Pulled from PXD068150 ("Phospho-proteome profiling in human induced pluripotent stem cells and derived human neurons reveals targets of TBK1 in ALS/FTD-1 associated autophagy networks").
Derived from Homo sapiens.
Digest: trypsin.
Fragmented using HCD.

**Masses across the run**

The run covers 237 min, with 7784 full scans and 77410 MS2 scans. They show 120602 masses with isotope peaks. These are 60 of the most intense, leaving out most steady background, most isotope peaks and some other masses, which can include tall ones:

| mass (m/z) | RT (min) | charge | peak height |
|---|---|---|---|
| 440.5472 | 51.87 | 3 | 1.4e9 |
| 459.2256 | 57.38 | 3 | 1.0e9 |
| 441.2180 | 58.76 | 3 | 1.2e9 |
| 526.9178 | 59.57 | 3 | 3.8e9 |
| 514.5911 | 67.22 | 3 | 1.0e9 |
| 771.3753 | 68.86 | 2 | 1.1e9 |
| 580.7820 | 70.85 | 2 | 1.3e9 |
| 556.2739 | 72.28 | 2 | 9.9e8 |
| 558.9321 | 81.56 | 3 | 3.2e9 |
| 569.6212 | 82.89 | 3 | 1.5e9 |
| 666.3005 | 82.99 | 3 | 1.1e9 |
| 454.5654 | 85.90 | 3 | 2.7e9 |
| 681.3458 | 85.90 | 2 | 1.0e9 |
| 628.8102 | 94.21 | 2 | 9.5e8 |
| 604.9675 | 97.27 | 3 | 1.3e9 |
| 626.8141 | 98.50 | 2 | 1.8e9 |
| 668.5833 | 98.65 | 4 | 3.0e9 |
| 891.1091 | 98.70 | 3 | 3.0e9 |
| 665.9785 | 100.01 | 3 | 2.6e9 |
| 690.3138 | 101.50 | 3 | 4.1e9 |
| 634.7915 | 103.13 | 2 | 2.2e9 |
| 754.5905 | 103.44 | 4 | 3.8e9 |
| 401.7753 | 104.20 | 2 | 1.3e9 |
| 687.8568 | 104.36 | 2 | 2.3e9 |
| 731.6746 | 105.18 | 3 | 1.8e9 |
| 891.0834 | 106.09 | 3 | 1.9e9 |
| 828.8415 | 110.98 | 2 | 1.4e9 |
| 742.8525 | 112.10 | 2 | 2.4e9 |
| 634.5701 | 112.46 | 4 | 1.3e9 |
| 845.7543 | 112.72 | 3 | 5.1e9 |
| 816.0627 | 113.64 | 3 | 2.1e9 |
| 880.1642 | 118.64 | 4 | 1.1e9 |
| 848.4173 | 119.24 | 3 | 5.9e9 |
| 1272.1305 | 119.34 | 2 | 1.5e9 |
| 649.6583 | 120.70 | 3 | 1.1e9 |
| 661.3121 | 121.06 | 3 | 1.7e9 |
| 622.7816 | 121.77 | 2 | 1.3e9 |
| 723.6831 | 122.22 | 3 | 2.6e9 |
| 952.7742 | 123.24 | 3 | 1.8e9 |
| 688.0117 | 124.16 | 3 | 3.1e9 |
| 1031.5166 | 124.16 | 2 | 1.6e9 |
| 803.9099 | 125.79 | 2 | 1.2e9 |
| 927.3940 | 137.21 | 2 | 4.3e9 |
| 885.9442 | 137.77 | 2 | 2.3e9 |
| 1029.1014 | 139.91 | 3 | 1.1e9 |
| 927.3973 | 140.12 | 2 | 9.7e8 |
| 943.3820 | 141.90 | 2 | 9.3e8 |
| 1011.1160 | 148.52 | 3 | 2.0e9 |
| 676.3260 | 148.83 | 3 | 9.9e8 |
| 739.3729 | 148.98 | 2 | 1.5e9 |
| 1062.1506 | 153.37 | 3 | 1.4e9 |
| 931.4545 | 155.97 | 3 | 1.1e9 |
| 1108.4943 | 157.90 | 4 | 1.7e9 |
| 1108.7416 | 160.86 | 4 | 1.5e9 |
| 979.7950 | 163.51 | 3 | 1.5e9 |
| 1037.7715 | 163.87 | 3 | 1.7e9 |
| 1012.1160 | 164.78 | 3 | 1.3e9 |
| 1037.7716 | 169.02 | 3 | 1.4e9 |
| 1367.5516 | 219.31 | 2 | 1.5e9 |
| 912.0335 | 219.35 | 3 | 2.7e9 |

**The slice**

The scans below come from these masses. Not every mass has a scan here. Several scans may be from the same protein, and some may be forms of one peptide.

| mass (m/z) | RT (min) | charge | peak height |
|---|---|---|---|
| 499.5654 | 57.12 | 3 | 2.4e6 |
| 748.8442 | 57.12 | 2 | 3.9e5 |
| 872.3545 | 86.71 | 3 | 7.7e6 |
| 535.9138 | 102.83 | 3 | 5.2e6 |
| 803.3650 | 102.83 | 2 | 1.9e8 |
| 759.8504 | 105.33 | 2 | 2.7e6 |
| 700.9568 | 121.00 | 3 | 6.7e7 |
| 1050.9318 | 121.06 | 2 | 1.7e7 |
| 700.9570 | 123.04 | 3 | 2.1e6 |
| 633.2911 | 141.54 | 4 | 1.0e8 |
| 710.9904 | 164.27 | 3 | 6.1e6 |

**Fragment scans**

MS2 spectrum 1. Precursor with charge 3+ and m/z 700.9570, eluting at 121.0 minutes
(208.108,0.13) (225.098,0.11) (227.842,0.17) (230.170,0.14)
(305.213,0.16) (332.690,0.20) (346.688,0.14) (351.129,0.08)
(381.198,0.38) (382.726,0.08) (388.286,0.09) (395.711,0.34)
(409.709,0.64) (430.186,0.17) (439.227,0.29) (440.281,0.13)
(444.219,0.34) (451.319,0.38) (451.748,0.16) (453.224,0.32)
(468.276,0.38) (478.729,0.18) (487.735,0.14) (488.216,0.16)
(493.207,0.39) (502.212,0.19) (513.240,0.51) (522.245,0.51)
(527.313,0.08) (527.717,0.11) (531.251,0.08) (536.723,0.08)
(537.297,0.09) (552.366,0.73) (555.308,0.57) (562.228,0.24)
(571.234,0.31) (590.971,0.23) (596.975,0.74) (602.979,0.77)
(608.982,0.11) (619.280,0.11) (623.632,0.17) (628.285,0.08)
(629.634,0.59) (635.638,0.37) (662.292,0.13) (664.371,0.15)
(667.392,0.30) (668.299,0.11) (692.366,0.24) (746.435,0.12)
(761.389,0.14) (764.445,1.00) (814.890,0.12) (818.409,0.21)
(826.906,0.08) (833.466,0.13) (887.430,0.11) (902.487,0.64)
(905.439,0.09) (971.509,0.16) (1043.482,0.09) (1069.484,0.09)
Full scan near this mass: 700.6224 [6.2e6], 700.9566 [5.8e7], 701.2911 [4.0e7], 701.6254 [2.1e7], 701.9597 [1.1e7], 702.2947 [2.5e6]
Explained peaks: 451.32 y1+ +K[+304.2071] | 552.37 y2+ +T | 667.39 y3+ +D | 764.45 y4+ +P | 382.73 y4++ | 468.28 b1+ +[+304.2071]-Y | 555.31 b2+ +S | 692.37 b3+ +H | 346.69 b3++ | 430.19 b4++ +S[+79.9663] | 502.21 b6++ +GS | 746.44 y4-H2O+ | 833.47 y5-H3PO4+ | 537.30 b2-H2O+ | 761.39 b4-H3PO4+ | 381.20 b4-H3PO4++ | 818.41 b5-H3PO4+ | 409.71 b5-H3PO4++ | 905.44 b6-H3PO4+ | 453.22 b6-H3PO4++ | 493.21 b6-H2O++ | 536.72 b7-H3PO4++ | 440.28 a1+ | 527.31 a2+ | 664.37 a3+ | 668.30 precursor-H3PO4+++ | 225.10 int SH | 305.21 tag ion
Best candidate: [+304.2071]-YSHS[+79.9663]GSS[+79.9663]S[+79.9663]PDTK[+304.2071] (95%)
Protein: Serine/arginine repetitive matrix protein 2 (SRRM2, Q9UQ35)

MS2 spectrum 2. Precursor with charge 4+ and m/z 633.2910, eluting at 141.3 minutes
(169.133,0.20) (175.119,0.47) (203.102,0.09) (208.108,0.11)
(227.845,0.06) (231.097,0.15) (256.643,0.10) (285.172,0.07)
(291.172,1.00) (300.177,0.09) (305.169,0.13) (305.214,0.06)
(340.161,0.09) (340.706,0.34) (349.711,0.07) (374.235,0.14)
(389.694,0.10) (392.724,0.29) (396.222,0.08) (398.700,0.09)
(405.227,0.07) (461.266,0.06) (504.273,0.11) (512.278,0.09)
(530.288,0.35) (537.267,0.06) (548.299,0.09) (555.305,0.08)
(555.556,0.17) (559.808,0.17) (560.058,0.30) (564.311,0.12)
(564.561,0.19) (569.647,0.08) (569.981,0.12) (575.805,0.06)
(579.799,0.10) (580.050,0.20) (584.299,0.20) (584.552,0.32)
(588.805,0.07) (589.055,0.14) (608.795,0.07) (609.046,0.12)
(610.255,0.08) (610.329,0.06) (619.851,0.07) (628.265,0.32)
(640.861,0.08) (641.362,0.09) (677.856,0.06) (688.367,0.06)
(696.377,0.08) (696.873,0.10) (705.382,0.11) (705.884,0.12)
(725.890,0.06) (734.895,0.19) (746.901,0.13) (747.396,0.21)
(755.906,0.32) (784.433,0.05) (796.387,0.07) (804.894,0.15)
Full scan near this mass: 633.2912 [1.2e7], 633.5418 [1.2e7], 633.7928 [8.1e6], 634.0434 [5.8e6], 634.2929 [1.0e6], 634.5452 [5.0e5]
Explained peaks: 175.12 y1+ +R | 784.43 y6+ | 392.72 y6++ | 804.89 y13++ | 640.86 y11-H3PO4++ | 705.38 y12-H3PO4++ | 755.91 y13-H3PO4++ | 796.39 y13-NH3++ | 461.27 b2-H3PO4+ | 628.27 b3-H3PO4+ | 608.80 precursor-H3PO4++++ | 610.33 int PIRQD | 305.21 tag ion | 609.05 precursor-H3PO4++++ isotope | 641.36 y11-H3PO4++ isotope | 705.88 y12-H3PO4++ isotope
Best candidate: [+304.2071]-S[+79.9663]SS[+79.9663]PVTELASRS[+79.9663]PIRQDR (50%); or [+304.2071]-SS[+79.9663]S[+79.9663]PVTELASRS[+79.9663]PIRQDR (20%); or [+304.2071]-S[+79.9663]SS[+79.9663]PVTELAS[+79.9663]RSPIRQDR (10%)
The peaks do not settle the modification site.
Protein: Serine/arginine repetitive matrix protein 2 (SRRM2, Q9UQ35), if the peptide is right

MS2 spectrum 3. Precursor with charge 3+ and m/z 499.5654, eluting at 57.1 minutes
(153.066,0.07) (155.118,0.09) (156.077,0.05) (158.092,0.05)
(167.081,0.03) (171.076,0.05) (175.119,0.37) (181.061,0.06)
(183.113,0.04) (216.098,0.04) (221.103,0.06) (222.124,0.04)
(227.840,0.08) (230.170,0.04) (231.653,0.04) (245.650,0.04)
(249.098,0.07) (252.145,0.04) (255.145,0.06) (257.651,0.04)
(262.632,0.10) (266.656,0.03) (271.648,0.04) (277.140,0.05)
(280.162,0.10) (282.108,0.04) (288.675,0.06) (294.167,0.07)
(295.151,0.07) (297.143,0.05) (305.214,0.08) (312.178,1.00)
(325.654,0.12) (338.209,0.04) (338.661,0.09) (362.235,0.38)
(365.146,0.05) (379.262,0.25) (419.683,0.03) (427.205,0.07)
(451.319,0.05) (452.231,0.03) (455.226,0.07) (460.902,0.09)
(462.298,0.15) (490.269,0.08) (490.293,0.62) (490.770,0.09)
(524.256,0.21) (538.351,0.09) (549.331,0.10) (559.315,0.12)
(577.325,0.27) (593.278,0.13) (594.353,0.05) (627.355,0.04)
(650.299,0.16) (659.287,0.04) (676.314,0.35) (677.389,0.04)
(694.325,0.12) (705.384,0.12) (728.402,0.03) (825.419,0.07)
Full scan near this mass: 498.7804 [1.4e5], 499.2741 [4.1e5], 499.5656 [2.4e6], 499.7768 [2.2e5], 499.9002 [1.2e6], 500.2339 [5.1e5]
Explained peaks: 175.12 y1+ +R | 312.18 y2+ +H | 427.21 y3+ +D | 524.26 y4+ +P | 262.63 y4++ | 362.24 b1+ +[+304.2071]-G | 490.29 b2+ +Q | 577.33 b3+ +S | 705.38 b4+ +Q | 158.09 y1-NH3+ | 294.17 y2-H2O+ | 295.15 y2-NH3+ | 593.28 y5-H3PO4+ | 297.14 y5-H3PO4++ | 694.33 y6-H3PO4+ | 559.32 b3-H2O+ | 462.30 a2+ | 549.33 a3+ | 677.39 a4+ | 216.10 int QS | 305.21 tag ion
Best candidate: [+304.2071]-GQSQTS[+79.9663]PDHR (98%)
Protein: Serine/arginine repetitive matrix protein 2 (SRRM2, Q9UQ35)

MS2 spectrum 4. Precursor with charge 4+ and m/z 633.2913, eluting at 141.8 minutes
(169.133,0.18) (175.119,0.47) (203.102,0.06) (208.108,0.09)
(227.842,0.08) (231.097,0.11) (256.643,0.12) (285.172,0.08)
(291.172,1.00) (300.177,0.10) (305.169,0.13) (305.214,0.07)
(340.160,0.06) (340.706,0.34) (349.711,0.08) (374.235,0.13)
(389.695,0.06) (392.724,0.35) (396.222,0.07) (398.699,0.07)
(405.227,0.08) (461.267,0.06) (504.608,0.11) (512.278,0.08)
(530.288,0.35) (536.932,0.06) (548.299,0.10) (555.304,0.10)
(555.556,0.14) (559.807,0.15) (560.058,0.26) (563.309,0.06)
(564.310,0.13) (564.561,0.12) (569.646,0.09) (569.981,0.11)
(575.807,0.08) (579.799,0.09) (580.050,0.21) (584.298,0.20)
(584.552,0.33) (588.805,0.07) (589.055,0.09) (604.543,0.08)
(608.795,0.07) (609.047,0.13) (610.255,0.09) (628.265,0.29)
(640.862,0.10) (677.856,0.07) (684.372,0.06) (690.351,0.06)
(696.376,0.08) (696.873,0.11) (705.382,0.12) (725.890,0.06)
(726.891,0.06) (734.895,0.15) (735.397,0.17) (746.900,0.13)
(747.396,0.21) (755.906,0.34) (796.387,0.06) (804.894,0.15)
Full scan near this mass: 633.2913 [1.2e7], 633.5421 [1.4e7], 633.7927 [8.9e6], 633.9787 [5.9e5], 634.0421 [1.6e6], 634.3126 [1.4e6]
Explained peaks: 175.12 y1+ +R | 392.72 y6++ | 804.89 y13++ | 536.93 y13+++ | 640.86 y11-H3PO4++ | 705.38 y12-H3PO4++ | 755.91 y13-H3PO4++ | 796.39 y13-NH3++ | 461.27 b2-H3PO4+ | 628.27 b3-H3PO4+ | 608.80 precursor-H3PO4++++ | 305.21 tag ion | 609.05 precursor-H3PO4++++ isotope
Best candidate: [+304.2071]-S[+79.9663]SS[+79.9663]PVTELASRS[+79.9663]PIRQDR (55%); or [+304.2071]-SS[+79.9663]S[+79.9663]PVTELASRS[+79.9663]PIRQDR (25%); or [+304.2071]-S[+79.9663]SS[+79.9663]PVTELAS[+79.9663]RSPIRQDR (5%)
The peaks do not settle the modification site.
Protein: Serine/arginine repetitive matrix protein 2 (SRRM2, Q9UQ35)

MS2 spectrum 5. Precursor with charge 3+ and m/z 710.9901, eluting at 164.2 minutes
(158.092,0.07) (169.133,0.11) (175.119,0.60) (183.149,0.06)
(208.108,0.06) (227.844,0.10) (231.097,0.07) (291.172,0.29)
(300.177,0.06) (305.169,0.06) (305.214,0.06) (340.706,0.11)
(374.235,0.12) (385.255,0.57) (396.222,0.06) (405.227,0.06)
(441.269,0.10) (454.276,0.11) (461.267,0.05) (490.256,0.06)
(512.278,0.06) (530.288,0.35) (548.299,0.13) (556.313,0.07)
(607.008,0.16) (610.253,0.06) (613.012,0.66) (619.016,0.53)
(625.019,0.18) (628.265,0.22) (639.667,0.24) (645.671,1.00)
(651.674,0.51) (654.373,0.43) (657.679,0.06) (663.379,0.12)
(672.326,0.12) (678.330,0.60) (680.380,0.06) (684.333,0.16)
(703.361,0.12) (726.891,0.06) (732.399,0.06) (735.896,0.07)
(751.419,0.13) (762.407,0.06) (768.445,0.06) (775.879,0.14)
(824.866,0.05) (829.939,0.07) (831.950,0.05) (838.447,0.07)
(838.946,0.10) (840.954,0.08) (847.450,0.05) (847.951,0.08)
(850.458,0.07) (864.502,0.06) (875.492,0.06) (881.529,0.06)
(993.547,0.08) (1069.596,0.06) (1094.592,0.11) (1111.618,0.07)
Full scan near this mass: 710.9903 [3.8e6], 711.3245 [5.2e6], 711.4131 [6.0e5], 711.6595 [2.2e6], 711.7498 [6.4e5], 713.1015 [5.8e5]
Explained peaks: 175.12 y1+ +R | 385.26 y3+ +PI | 490.26 y8++ | 703.36 y12++ | 158.09 y1-NH3+ | 454.28 y4-H3PO4+ | 768.45 y7-H3PO4+ | 881.53 y8-H3PO4+ | 441.27 y8-H3PO4++ | 1111.62 y10-H3PO4+ | 556.31 y10-H3PO4++ | 654.37 y12-H3PO4++ | 461.27 b2-H3PO4+ | 628.27 b3-H3PO4+ | 824.87 b12-H3PO4++ | 678.33 precursor-H3PO4+++ | 305.21 tag ion
Best candidate: [+304.2071]-S[+79.9663]SS[+79.9663]PVTELASRS[+79.9663]PIR (80%); or [+304.2071]-SS[+79.9663]S[+79.9663]PVTELASRS[+79.9663]PIR (15%)
The peaks do not settle the modification site.
Protein: Serine/arginine repetitive matrix protein 2 (SRRM2, Q9UQ35)

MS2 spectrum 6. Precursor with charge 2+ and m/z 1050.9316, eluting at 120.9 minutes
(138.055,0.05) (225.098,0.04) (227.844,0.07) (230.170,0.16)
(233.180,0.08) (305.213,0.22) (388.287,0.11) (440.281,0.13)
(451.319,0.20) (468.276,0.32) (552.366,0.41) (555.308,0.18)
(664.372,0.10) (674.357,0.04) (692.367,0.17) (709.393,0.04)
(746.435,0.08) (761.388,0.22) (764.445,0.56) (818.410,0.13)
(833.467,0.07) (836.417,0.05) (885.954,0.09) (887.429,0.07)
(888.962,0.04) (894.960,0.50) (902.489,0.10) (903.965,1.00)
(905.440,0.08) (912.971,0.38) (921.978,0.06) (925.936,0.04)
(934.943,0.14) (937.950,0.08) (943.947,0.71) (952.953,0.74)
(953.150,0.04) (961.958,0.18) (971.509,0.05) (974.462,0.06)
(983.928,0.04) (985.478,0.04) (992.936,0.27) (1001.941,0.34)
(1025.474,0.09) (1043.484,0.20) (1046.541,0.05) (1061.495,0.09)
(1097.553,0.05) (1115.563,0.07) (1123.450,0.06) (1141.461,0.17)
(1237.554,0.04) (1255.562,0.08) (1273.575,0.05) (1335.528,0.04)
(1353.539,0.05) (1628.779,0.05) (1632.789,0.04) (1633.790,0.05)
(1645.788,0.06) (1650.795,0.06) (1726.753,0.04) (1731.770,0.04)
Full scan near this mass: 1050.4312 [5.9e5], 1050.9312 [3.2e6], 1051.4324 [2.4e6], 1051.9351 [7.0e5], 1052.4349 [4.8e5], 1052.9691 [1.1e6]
Same neutral mass as scan 1, in a different charge state and at about the same time. A modification may sit on another residue here, which would move the fragments between the two sites. Shared peaks include that scan's b1+, b2+, b3+, y1+, y2+ and y4+.
Explained peaks: 451.32 y1+ +K[+304.2071] | 552.37 y2+ +T | 764.45 y4+ +PD | 468.28 b1+ +[+304.2071]-Y | 555.31 b2+ +S | 692.37 b3+ +H | 836.42 b5+ +SG | 746.44 y4-H2O+ | 833.47 y5-H3PO4+ | 674.36 b3-H2O+ | 761.39 b4-H2O+ | 818.41 b5-H2O+ | 905.44 b6-H3PO4+ | 440.28 a1+ | 664.37 a3+ | 1001.94 precursor-H3PO4++ | 305.21 tag ion
Best candidate: [+304.2071]-YSHSGS[+79.9663]S[+79.9663]S[+79.9663]PDTK[+304.2071] (70%); or [+304.2071]-YSHS[+79.9663]GSS[+79.9663]S[+79.9663]PDTK[+304.2071] (25%)
The peaks do not settle the modification site.
Protein: Serine/arginine repetitive matrix protein 2 (SRRM2, Q9UQ35)

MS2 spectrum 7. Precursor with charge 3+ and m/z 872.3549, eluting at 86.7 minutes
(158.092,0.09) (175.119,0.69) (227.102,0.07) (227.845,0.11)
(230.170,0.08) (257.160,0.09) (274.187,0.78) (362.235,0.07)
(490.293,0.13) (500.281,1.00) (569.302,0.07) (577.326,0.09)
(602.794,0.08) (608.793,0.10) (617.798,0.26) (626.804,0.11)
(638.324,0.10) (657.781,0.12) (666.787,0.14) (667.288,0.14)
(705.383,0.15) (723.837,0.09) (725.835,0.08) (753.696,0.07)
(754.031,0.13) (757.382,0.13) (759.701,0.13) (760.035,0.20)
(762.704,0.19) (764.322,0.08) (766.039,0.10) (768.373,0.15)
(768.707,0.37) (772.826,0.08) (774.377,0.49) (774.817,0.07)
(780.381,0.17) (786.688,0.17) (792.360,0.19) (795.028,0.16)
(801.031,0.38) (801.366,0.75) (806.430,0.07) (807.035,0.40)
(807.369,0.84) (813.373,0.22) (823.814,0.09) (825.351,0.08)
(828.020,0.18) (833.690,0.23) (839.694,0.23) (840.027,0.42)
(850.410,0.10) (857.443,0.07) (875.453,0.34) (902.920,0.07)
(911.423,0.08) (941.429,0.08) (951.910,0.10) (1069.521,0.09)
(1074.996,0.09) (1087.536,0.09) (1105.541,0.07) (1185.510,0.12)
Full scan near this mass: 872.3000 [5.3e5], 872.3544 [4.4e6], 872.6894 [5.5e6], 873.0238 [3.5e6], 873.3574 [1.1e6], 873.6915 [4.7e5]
Against scan 3, this peptide measures about 1118.37 Da heavier. Shared peaks include that scan's b1+, b2+, b3+, b4+ and y1+.
Explained peaks: 175.12 y1+ +R | 274.19 y2+ +V | 500.28 y4+ +PE | 362.24 b1+ +[+304.2071]-G | 490.29 b2+ +Q | 577.33 b3+ +S | 705.38 b4+ +Q | 806.43 b5+ +T | 1185.51 b8+ +S[+79.9663]PD | 158.09 y1-NH3+ | 257.16 y2-NH3+ | 569.30 y5-H3PO4+ | 757.38 y7-H3PO4+ | 666.79 y11-H3PO4++ | 772.83 y13-H3PO4++ | 875.45 b6-H3PO4+ | 1087.54 b8-H3PO4+ | 839.69 precursor-H3PO4+++ | 667.29 y11-H3PO4++ isotope | 840.03 precursor-H3PO4+++ isotope
Best candidate: [+304.2071]-GQSQTS[+79.9663]PDHRS[+79.9663]DTSS[+79.9663]PEVR (90%)
Protein: Serine/arginine repetitive matrix protein 2 (SRRM2, Q9UQ35)

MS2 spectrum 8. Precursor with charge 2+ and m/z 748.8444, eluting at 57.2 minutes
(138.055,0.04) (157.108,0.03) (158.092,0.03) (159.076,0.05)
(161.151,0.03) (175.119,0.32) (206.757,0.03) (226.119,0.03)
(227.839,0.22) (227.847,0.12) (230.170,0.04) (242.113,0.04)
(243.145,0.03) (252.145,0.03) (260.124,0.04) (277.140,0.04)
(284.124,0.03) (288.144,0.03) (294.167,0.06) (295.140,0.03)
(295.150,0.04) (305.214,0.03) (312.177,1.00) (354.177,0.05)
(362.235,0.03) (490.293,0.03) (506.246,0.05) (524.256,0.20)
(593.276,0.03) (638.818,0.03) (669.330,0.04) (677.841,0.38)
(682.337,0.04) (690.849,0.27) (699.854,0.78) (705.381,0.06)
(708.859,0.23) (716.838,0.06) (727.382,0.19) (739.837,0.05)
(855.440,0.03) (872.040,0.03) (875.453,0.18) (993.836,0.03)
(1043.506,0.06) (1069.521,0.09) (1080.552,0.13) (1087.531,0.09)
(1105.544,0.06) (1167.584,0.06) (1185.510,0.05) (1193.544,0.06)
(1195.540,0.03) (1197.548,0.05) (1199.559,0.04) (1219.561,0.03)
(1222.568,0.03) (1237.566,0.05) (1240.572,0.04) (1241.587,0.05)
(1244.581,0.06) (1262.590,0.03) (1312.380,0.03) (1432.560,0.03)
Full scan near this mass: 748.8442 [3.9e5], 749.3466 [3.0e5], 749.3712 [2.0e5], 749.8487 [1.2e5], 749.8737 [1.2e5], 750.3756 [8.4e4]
The same neutral mass as scan 3, in a different charge state and at about the same time. The peaks in common include scan 3's b1+, b2+, b4+, y1+, y2+ and y4+.
Explained peaks: 175.12 y1+ +R | 312.18 y2+ +H | 524.26 y4+ +PD | 362.24 b1+ +[+304.2071]-G | 490.29 b2+ +Q | 705.38 b4+ +SQ | 1185.51 b8+ | 157.11 y1-H2O+ | 158.09 y1-NH3+ | 294.17 y2-H2O+ | 295.15 y2-NH3+ | 506.25 y4-H2O+ | 593.28 y5-H3PO4+ | 875.45 b6-H3PO4+ | 1087.53 b8-H3PO4+ | 699.85 precursor-H3PO4++ | 739.84 precursor-H2O++ | 305.21 tag ion
Best candidate: [+304.2071]-GQSQTS[+79.9663]PDHR (98%)
Protein: Serine/arginine repetitive matrix protein 2 (SRRM2, Q9UQ35)

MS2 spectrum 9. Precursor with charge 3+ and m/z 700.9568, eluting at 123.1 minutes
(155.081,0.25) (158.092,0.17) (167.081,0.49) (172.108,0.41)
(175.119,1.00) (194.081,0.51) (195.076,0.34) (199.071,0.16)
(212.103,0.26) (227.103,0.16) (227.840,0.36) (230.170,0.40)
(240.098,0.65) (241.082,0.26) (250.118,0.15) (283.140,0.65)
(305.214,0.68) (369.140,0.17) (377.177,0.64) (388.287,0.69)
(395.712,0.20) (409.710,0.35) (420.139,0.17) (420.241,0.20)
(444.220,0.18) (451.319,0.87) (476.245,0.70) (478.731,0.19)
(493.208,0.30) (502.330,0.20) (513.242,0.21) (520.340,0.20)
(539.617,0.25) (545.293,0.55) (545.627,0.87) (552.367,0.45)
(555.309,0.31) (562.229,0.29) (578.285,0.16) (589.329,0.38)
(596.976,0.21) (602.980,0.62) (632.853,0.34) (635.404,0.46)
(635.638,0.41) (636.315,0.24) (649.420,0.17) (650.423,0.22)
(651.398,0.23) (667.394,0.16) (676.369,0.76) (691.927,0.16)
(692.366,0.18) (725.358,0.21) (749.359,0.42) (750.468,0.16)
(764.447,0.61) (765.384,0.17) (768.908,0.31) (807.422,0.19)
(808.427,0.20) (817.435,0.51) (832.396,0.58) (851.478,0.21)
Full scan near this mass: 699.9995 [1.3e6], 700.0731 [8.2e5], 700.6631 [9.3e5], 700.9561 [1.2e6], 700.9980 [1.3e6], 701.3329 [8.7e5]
Same precursor as scan 1, but 2 min later. A modification may sit on another residue here, which would move the fragments between the two sites. The peaks in common include scan 1's b2+, b3+, y1+, y2+, y3+ and y4+.
Explained peaks: 451.32 y1+ +K[+304.2071] | 552.37 y2+ +T | 667.39 y3+ +D | 764.45 y4+ +P | 851.48 y5+ +S | 555.31 b2+ +[+304.2071]-YS | 692.37 b3+ +H | 409.71 b5-H3PO4++ | 493.21 b6-H3PO4++ | 305.21 tag ion
Best candidate: [+304.2071]-YSHS[+79.9663]GS[+79.9663]S[+79.9663]SPDTK[+304.2071] (55%); or [+304.2071]-YSHS[+79.9663]GS[+79.9663]SS[+79.9663]PDTK[+304.2071] (30%)
The peaks do not settle the modification site.
Protein: Serine/arginine repetitive matrix protein 2 (SRRM2, Q9UQ35)

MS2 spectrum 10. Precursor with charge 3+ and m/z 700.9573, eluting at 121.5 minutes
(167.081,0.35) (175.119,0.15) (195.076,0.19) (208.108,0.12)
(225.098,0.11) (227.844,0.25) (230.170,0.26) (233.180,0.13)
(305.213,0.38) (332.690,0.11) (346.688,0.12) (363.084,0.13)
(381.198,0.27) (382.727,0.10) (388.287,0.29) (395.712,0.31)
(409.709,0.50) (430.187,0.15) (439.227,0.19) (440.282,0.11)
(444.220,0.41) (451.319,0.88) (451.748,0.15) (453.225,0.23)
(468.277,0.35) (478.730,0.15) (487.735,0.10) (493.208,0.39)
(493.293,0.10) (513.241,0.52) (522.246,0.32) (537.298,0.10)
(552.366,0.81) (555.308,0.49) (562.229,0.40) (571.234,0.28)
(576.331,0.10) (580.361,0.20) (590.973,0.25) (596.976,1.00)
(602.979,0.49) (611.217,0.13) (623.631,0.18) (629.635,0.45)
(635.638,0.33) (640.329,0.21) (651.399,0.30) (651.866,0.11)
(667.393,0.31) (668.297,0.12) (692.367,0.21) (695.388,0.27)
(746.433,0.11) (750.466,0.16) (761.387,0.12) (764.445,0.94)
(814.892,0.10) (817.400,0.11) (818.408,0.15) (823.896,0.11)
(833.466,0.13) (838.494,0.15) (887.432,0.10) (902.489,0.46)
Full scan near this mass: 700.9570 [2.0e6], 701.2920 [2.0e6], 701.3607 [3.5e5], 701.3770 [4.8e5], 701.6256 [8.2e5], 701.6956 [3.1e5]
The same precursor as scan 1. A modification may sit on another residue here, which would move the fragments between the two sites. Shared peaks include that scan's b3+, b3++, b4++, y1+, y2+, y3+, y4+ and y4++.
Explained peaks: 451.32 y1+ +K[+304.2071] | 552.37 y2+ +T | 667.39 y3+ +D | 764.45 y4+ +P | 382.73 y4++ | 468.28 b1+ +[+304.2071]-Y | 555.31 b2+ +S | 692.37 b3+ +H | 346.69 b3++ | 430.19 b4++ +S[+79.9663] | 746.43 y4-H2O+ | 833.47 y5-H3PO4+ | 537.30 b2-H2O+ | 761.39 b4-H3PO4+ | 381.20 b4-H3PO4++ | 818.41 b5-H3PO4+ | 409.71 b5-H3PO4++ | 493.21 b6-H3PO4++ | 440.28 a1+ | 668.30 precursor-H3PO4+++ | 305.21 tag ion
Best candidate: [+304.2071]-YSHS[+79.9663]GS[+79.9663]SS[+79.9663]PDTK[+304.2071] (55%); or [+304.2071]-YSHS[+79.9663]GSS[+79.9663]S[+79.9663]PDTK[+304.2071] (40%)
The peaks do not settle the modification site.
Protein: Serine/arginine repetitive matrix protein 2 (SRRM2, Q9UQ35)

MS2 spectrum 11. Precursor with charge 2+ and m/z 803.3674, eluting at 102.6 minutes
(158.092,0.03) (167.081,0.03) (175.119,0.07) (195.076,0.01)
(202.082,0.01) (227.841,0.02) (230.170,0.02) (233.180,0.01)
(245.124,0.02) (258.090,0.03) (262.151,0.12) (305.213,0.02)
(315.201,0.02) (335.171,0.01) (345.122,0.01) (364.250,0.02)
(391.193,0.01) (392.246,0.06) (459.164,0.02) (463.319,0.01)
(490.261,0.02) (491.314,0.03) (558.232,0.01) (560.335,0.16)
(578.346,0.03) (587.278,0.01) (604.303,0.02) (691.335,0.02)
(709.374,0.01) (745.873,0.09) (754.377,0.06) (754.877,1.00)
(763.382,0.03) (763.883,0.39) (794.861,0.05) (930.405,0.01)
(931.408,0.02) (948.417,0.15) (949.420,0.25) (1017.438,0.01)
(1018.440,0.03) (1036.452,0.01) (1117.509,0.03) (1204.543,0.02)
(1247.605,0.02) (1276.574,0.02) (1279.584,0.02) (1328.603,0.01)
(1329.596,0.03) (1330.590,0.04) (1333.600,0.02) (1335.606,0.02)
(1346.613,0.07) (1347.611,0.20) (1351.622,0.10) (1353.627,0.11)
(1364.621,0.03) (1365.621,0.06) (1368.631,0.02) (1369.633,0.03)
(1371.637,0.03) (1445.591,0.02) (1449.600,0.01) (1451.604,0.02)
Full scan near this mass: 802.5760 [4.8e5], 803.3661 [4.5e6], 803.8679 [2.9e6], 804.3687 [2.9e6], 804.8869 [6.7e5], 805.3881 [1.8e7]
Explained peaks: 175.12 y1+ +R | 262.15 y2+ +S | 391.19 y3+ +E | 490.26 y4+ +V | 604.30 y5+ +N | 691.34 y6+ +S | 948.42 y8+ +PC[+57.0215] | 392.25 b1+ +[+304.2071]-S | 491.31 b2+ +V | 158.09 y1-NH3+ | 245.12 y2-NH3+ | 587.28 y5-NH3+ | 930.41 y8-H2O+ | 1017.44 y9-H3PO4+ | 560.34 b3-H3PO4+ | 364.25 a1+ | 463.32 a2+ | 754.38 precursor-H3PO4++ | 345.12 int PC[+57.0215]S | 459.16 int PC[+57.0215]SN | 558.23 int PC[+57.0215]SNV | 305.21 tag ion
Best candidate: [+304.2071]-SVS[+79.9663]PC[+57.0215]SNVESR (99%)
Protein: Serine/arginine repetitive matrix protein 2 (SRRM2, Q9UQ35)

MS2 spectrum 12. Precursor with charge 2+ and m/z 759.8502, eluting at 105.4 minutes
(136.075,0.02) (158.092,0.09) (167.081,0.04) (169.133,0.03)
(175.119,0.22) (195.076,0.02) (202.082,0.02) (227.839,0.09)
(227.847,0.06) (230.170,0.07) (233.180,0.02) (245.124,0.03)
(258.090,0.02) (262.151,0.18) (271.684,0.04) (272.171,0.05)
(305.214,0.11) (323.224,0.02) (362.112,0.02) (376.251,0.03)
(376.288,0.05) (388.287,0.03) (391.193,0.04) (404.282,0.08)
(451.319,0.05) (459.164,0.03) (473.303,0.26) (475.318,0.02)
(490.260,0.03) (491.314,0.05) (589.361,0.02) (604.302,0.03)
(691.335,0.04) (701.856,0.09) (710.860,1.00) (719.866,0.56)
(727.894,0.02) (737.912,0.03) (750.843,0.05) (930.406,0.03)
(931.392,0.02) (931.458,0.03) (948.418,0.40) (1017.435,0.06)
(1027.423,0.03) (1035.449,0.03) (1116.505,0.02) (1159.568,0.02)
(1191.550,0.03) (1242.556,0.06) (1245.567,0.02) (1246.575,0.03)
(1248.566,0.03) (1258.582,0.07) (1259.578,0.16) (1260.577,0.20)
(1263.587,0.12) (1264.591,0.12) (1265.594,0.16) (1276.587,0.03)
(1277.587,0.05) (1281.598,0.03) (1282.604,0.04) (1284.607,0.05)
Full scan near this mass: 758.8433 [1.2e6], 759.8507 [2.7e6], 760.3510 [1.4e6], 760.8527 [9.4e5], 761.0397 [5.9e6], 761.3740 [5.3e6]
Compared with scan 11, this peptide measures about 87.03 Da lighter. The peaks in common include scan 11's y1+, y2+, y3+, y4+, y5+, y6+ and y8+. Shifted by that mass: that scan's b2+ to 404.28 (b1+ here).
Explained peaks: 175.12 y1+ +R | 262.15 y2+ +S | 391.19 y3+ +E | 490.26 y4+ +V | 604.30 y5+ +N | 691.34 y6+ +S | 948.42 y8+ +PC[+57.0215] | 404.28 b1+ +[+304.2071]-V | 158.09 y1-NH3+ | 245.12 y2-NH3+ | 930.41 y8-H2O+ | 931.39 y8-NH3+ | 1017.44 y9-H3PO4+ | 473.30 b2-H3PO4+ | 931.46 b6-H3PO4+ | 1159.57 b8-H3PO4+ | 376.29 a1+ | 710.86 precursor-H3PO4++ | 750.84 precursor-H2O++ | 202.08 int SN | 258.09 int PC[+57.0215] | 362.11 int C[+57.0215]SN | 459.16 int PC[+57.0215]SN | 305.21 tag ion
Best candidate: [+304.2071]-VS[+79.9663]PC[+57.0215]SNVESR (99%)
Protein: Serine/arginine repetitive matrix protein 2 (SRRM2, Q9UQ35)

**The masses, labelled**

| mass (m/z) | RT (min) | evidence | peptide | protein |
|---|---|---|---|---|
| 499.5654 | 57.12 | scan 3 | [+304.2071]-GQSQTS[+79.9663]PDHR | SRRM2 |
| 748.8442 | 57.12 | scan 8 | [+304.2071]-GQSQTS[+79.9663]PDHR | SRRM2 |
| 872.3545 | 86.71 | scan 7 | [+304.2071]-GQSQTS[+79.9663]PDHRS[+79.9663]DTSS[+79.9663]PEVR | SRRM2 |
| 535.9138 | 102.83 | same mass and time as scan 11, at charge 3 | [+304.2071]-SVS[+79.9663]PC[+57.0215]SNVESR | SRRM2 |
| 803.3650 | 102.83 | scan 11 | [+304.2071]-SVS[+79.9663]PC[+57.0215]SNVESR | SRRM2 |
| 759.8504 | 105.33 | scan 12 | [+304.2071]-VS[+79.9663]PC[+57.0215]SNVESR | SRRM2 |
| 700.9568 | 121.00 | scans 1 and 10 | [+304.2071]-YSHS[+79.9663]GSS[+79.9663]S[+79.9663]PDTK[+304.2071] | SRRM2 |
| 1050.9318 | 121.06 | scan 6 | [+304.2071]-YSHSGS[+79.9663]S[+79.9663]S[+79.9663]PDTK[+304.2071] (site uncertain) | SRRM2 |
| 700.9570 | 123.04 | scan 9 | [+304.2071]-YSHS[+79.9663]GS[+79.9663]S[+79.9663]SPDTK[+304.2071] (site uncertain) | SRRM2 |
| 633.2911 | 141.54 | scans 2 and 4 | [+304.2071]-S[+79.9663]SS[+79.9663]PVTELASRS[+79.9663]PIRQDR (site uncertain) | SRRM2 |
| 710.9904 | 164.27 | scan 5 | [+304.2071]-S[+79.9663]SS[+79.9663]PVTELASRS[+79.9663]PIR (site uncertain) | SRRM2 |

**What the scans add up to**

- Scans 1, 3, 4, 5, 6, 7, 8, 9, 10, 11 and 12: 7 peptides of Serine/arginine repetitive matrix protein 2 (SRRM2, Q9UQ35). These scans cover residues 952-962, 967-978, 1059-1077 and 1101-1118 of its 2752 residues. Scan 2 may belong here too.